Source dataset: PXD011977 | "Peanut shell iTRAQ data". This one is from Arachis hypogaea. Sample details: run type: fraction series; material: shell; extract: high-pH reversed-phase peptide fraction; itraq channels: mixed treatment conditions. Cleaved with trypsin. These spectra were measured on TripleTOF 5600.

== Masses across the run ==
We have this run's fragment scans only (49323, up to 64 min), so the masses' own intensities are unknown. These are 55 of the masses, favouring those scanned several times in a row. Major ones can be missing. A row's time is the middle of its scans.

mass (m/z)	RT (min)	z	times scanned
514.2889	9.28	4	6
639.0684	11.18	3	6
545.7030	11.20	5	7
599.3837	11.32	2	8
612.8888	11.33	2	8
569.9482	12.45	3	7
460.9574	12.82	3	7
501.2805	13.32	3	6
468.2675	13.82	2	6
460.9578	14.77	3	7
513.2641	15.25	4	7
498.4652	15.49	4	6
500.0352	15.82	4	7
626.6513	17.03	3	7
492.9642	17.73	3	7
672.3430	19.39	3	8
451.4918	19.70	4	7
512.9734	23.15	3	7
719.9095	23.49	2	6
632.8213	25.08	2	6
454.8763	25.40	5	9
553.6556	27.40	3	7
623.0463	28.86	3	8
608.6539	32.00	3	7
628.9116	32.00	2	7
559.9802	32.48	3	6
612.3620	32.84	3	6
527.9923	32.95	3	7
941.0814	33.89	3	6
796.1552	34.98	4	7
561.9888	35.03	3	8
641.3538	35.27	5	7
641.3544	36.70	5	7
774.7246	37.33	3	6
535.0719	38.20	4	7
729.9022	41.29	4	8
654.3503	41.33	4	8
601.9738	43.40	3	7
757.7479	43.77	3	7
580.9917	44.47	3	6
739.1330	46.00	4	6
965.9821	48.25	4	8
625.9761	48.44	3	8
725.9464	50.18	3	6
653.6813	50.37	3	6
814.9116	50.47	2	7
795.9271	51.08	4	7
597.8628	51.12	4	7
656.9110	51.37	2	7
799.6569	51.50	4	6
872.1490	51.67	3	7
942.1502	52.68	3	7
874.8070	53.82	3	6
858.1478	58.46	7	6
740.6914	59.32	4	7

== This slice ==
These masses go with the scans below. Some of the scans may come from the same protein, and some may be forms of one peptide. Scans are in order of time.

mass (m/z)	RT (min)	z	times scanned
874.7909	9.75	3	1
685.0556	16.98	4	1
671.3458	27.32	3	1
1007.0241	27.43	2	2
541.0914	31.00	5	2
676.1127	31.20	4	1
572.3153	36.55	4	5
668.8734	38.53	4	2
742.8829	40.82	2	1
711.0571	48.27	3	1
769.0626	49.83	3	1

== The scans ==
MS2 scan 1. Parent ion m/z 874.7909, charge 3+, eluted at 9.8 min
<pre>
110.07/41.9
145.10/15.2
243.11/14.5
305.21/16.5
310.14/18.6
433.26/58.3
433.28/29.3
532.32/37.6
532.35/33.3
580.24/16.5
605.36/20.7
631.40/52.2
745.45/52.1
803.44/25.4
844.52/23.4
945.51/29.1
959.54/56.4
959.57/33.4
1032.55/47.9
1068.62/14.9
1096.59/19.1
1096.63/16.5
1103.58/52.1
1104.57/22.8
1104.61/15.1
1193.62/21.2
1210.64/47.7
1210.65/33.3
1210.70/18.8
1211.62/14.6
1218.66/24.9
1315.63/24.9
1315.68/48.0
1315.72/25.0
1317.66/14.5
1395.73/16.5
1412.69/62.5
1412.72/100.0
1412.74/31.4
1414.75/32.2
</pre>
Peak annotations: 110.07 immonium H, 243.11 int(NQ), 310.14 int(PPD), 532.35 b2, 631.40 b3, 745.45 b4, 803.44 y7, 844.52 b5, 945.51 y9, 959.54 b6, 1032.55 y10, 1068.62 a7, 1096.59 b7, 1103.58 y11, 1193.62 b8-NH3, 1210.65 b8, 1315.68 y13, 1412.72 y14
Sequence: (itraq8)-QVVNVDHNPPDASAASNQVVTR
Match probability: 0.99
Also possible: none
From: K Homology domain-containing protein (Ahy_A02g008888, A0A445EFN7)

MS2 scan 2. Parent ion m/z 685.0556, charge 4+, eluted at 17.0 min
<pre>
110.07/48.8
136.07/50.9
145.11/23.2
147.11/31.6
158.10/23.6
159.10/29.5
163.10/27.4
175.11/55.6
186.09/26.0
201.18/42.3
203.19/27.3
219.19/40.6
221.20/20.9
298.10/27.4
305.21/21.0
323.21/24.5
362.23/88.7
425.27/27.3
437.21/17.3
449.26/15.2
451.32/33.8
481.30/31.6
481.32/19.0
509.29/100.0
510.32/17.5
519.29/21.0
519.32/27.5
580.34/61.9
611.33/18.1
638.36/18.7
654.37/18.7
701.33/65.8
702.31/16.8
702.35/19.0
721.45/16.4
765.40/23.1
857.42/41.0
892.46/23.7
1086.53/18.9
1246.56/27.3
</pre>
Peak annotations: 110.07 immonium H, 136.07 immonium Y, 186.09 int(GQ), 362.23 b1, 437.21 y3, 509.29 b2, 580.34 b3, 701.33 y5, 857.42 y7, 1086.53 y9, 1246.56 y10
Sequence: (itraq8)-GFAGQGQEDC(cam)HC(cam)TQGVYTFDR
Match probability: 0.90
Also possible: none
From: Lipocalin/cytosolic fatty-acid binding domain-containing protein (Ahy_A07g031359, A0A445C3N6)

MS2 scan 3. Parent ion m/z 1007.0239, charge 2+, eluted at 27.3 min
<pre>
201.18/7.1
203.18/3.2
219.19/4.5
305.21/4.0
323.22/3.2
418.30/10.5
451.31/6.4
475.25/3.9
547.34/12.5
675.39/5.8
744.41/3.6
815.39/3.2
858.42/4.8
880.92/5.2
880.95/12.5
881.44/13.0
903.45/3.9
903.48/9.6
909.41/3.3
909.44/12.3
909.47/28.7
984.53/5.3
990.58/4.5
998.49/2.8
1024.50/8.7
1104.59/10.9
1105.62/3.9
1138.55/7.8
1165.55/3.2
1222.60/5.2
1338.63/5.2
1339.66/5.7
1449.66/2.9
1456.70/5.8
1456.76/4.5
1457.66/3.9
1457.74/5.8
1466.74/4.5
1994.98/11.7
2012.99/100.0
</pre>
Peak annotations: 305.21 cleaved tag, 418.30 b1, 547.34 b2, 675.39 b3, 744.41 b4-H2O, 909.44 y9, 998.49 p-NH3(2+), 1104.59 b7, 1338.63 y13, 1449.66 y14-NH3
Sequence: (itraq8)-LEQSLNN(deam)GEGFASSVR
Match probability: 0.65
Also possible: none
From: Protein ROOT HAIR DEFECTIVE 3 homolog (Ahy_B04g069788, A0A444ZDK8), if the peptide is right

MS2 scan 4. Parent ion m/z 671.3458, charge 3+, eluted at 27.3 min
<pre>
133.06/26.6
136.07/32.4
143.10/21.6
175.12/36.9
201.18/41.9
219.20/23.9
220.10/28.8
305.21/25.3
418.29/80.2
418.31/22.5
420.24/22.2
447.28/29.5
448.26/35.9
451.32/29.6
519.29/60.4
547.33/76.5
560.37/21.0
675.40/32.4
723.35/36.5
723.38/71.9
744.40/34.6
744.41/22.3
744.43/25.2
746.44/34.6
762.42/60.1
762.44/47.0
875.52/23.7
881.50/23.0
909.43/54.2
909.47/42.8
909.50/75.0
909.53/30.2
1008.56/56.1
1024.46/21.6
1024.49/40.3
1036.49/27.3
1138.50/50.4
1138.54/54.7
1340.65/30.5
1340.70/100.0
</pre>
Peak annotations: 175.12 y1, 305.21 cleaved tag, 448.26 y4, 519.29 y5, 547.33 b2, 675.40 b3, 723.38 y7, 744.41 b4-H2O, 762.44 b4, 875.52 b5, 909.43 y9
Sequence: (itraq8)-LEQSLNNGEGFASSVR
Match probability: 0.99
Also possible: none
From: Protein ROOT HAIR DEFECTIVE 3 homolog (Ahy_B04g069788, A0A444ZDK8)

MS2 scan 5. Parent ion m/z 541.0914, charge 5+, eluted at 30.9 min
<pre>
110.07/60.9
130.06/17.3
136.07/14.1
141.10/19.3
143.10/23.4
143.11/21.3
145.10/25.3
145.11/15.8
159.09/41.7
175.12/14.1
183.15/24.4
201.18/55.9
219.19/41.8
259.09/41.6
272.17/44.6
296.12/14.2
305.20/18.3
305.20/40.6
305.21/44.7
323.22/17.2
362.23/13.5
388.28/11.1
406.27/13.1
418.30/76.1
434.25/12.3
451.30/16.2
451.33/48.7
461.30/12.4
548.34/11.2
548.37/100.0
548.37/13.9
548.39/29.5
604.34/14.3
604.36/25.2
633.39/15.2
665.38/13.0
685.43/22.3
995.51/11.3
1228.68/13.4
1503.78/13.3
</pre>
Peak annotations: 110.07 immonium H, 159.09 immonium W, 305.21 cleaved tag, 418.30 b1, 451.33 y1, 548.37 y2, 604.36 b3, 685.43 y3, 1228.68 y7, 1503.78 y10
Sequence: (itraq8)-IEGPTDPLASSTWEEVHPK(itraq8)
Match probability: 0.90
Also possible: none
From: Protein ROOT HAIR DEFECTIVE 3 homolog (Ahy_B04g069788, A0A444ZDK8)

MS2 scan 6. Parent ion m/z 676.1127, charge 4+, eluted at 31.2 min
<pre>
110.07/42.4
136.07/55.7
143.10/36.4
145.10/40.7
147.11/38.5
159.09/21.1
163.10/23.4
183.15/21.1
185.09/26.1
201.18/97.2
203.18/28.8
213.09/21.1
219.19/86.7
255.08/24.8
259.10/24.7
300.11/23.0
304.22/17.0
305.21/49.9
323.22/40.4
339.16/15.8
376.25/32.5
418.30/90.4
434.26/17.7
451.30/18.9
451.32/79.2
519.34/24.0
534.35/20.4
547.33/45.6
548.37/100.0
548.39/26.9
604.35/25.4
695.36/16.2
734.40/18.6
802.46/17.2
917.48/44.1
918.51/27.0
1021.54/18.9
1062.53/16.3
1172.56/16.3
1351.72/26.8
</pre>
Same neutral mass as scan 5, in a different charge state and at about the same time. The peaks in common include scan 5's b1, b3, y1 and y2.
Peak annotations: 110.07 immonium H, 159.09 immonium W, 305.21 cleaved tag, 418.30 b1, 451.32 y1, 519.34 a2, 547.33 b2, 548.37 y2, 604.35 b3, 802.46 b5, 917.48 b6
Sequence: (itraq8)-IEGPTDPLASSTWEEVHPK(itraq8)
Match probability: 0.90
Also possible: none
From: Protein ROOT HAIR DEFECTIVE 3 homolog (Ahy_B04g069788, A0A444ZDK8)

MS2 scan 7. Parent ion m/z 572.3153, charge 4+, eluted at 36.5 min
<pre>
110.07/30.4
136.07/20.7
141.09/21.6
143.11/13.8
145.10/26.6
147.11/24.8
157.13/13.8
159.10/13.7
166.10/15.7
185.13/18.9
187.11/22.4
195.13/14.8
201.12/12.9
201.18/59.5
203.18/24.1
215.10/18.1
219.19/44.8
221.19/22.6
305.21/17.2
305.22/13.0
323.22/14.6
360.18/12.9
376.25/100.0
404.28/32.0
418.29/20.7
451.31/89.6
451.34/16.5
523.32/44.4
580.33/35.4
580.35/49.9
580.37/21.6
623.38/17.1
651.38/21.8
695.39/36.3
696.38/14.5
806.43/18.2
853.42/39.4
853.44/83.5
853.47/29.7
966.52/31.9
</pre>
Peak annotations: 185.13 int(IA), 187.11 int(VD-CO), 215.10 int(VD), 376.25 b1, 451.31 y1, 523.32 b2, 580.35 b3, 580.37 y2, 623.38 a4, 651.38 b4, 695.39 y3, 806.43 y4-NH3, 853.44 b6, 966.52 b7
Sequence: (itraq8)-AFGASDIIAVDVQDEK(itraq8)
Match probability: 0.99
Also possible: none
From: Enoyl reductase (ER) domain-containing protein (Ahy_A03g012282, A0A445DSZ0)

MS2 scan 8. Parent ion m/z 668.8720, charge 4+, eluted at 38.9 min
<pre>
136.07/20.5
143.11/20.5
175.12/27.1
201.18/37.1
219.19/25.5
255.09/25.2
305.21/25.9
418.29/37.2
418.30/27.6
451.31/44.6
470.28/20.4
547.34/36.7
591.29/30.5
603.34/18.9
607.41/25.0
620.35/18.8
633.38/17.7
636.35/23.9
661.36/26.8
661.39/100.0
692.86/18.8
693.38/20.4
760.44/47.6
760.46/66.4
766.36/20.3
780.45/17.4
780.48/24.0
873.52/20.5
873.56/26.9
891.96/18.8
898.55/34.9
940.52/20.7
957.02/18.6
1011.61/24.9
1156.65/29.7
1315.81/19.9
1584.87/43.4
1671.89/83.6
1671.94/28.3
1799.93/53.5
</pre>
Peak annotations: 175.12 y1, 418.30 b1, 547.34 b2, 591.29 y5, 633.38 a3, 661.39 b3, 692.86 y13(2+), 760.46 b4, 873.52 b5, 891.96 y17-NH3(2+), 940.52 b15-H2O(2+), 957.02 y18(2+), 1584.87 y15, 1671.89 y16, 1799.93 y17
Sequence: (itraq8)-IENVLQSSLIDRPAGAISSQNR
Match probability: 0.90
Also possible: none
From: Protein ROOT HAIR DEFECTIVE 3 homolog (Ahy_B04g069788, A0A444ZDK8)

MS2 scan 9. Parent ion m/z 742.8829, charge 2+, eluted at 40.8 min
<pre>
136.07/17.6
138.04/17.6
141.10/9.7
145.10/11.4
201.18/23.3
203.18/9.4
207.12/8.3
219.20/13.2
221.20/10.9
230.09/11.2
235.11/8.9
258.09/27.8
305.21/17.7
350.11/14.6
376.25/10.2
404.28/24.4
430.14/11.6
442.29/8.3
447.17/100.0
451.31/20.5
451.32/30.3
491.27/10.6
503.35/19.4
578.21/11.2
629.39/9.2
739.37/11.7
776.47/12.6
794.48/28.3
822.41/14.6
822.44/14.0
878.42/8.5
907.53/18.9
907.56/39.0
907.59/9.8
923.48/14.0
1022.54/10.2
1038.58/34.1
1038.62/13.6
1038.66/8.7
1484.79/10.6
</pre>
Peak annotations: 235.11 int(SF), 350.11 y3, 404.28 b1, 430.14 y4-NH3, 447.17 y4, 503.35 b2, 578.21 y5, 629.39 b4-H2O, 776.47 b5-H2O, 794.48 b5, 907.56 b6, 1038.58 b7
Sequence: (itraq8)-VVGSFIMPC(cam)GN
Match probability: 0.99
Also possible: none
From: Enoyl reductase (ER) domain-containing protein (Ahy_A03g012282, A0A445DSZ0)

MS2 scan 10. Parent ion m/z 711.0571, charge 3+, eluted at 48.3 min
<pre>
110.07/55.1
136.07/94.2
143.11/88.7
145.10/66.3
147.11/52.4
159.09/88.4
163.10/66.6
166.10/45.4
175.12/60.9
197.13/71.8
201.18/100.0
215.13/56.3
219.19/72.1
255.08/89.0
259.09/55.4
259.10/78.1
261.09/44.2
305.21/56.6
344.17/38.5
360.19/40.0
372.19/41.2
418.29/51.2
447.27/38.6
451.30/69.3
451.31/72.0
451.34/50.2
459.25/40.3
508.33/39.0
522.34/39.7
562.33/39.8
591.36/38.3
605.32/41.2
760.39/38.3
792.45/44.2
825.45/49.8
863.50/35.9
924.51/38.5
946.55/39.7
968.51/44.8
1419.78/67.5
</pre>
Peak annotations: 110.07 immonium H, 451.31 y1, 792.45 b5, 968.51 b7-H2O
Sequence: (itraq8)-DSTAIGHPFQHANK(itraq8)
Match probability: 0.35
Also possible: (itraq8)-LTNNDHATIRSDIISR at M+1 0.20
The evidence is split between these peptides.
From: RIN4 pathogenic type III effector avirulence factor Avr cleavage site domain-containing protein (Ahy_B01g056084, A0A445AY02), if the peptide is right

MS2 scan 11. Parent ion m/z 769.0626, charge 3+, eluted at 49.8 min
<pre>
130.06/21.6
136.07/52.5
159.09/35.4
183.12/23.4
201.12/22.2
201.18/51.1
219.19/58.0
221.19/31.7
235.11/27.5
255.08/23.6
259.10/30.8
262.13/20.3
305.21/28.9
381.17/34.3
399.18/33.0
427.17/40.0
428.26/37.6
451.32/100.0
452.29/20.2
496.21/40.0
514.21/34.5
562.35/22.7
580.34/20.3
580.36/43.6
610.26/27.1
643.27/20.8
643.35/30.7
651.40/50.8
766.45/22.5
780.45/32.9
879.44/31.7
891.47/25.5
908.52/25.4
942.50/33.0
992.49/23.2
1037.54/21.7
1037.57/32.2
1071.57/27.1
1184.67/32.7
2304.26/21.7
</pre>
Peak annotations: 305.21 cleaved tag, 428.26 y4, 643.35 y6, 942.50 y9, 992.49 b6
Sequence: (itraq8)-SDEGWLELEEAVQSGPVR
Match probability: 0.60
Also possible: none
From: Protein ROOT HAIR DEFECTIVE 3 homolog (Ahy_B04g069788, A0A444ZDK8), if the peptide is right

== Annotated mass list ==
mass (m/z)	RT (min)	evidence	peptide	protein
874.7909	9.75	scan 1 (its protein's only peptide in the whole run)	(itraq8)-QVVNVDHNPPDASAASNQVVTR	K Homology domain-containing protein (A0A445EFN7) (rests on one peptide)
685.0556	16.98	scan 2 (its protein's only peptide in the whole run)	(itraq8)-GFAGQGQEDC(cam)HC(cam)TQGVYTFDR	Lipocalin/cytosolic fatty-acid binding domain-containing protein (A0A445C3N6) (rests on one peptide)
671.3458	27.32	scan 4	(itraq8)-LEQSLNNGEGFASSVR	Protein ROOT HAIR DEFECTIVE 3 homolog (A0A444ZDK8)
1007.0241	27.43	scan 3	(itraq8)-LEQSLNN(deam)GEGFASSVR (uncertain)	Protein ROOT HAIR DEFECTIVE 3 homolog (A0A444ZDK8), if the peptide is right
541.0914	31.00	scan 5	(itraq8)-IEGPTDPLASSTWEEVHPK(itraq8)	Protein ROOT HAIR DEFECTIVE 3 homolog (A0A444ZDK8)
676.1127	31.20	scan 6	(itraq8)-IEGPTDPLASSTWEEVHPK(itraq8)	Protein ROOT HAIR DEFECTIVE 3 homolog (A0A444ZDK8)
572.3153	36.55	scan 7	(itraq8)-AFGASDIIAVDVQDEK(itraq8)	Enoyl reductase (ER) domain-containing protein (A0A445DSZ0)
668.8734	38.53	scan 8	(itraq8)-IENVLQSSLIDRPAGAISSQNR	Protein ROOT HAIR DEFECTIVE 3 homolog (A0A444ZDK8)
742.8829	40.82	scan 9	(itraq8)-VVGSFIMPC(cam)GN	Enoyl reductase (ER) domain-containing protein (A0A445DSZ0)
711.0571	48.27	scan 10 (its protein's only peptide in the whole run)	(itraq8)-DSTAIGHPFQHANK(itraq8) (only a guess)	RIN4 pathogenic type III effector avirulence factor Avr cleavage site domain-containing protein (A0A445AY02), if the peptide is right (rests on one peptide)
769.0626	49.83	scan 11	(itraq8)-SDEGWLELEEAVQSGPVR (uncertain)	Protein ROOT HAIR DEFECTIVE 3 homolog (A0A444ZDK8), if the peptide is right

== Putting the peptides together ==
- Scans 4, 5, 6 and 8: 3 peptides of Protein ROOT HAIR DEFECTIVE 3 homolog (Ahy_B04g069788, A0A444ZDK8). These scans cover residues 451-466 and 664-704 of its 894 residues. Scans 3 and 11 may belong here too.
- Scans 7 and 9: 2 peptides of Enoyl reductase (ER) domain-containing protein (Ahy_A03g012282, A0A445DSZ0). These scans cover residues 144-154 and 270-285 of its 430 residues.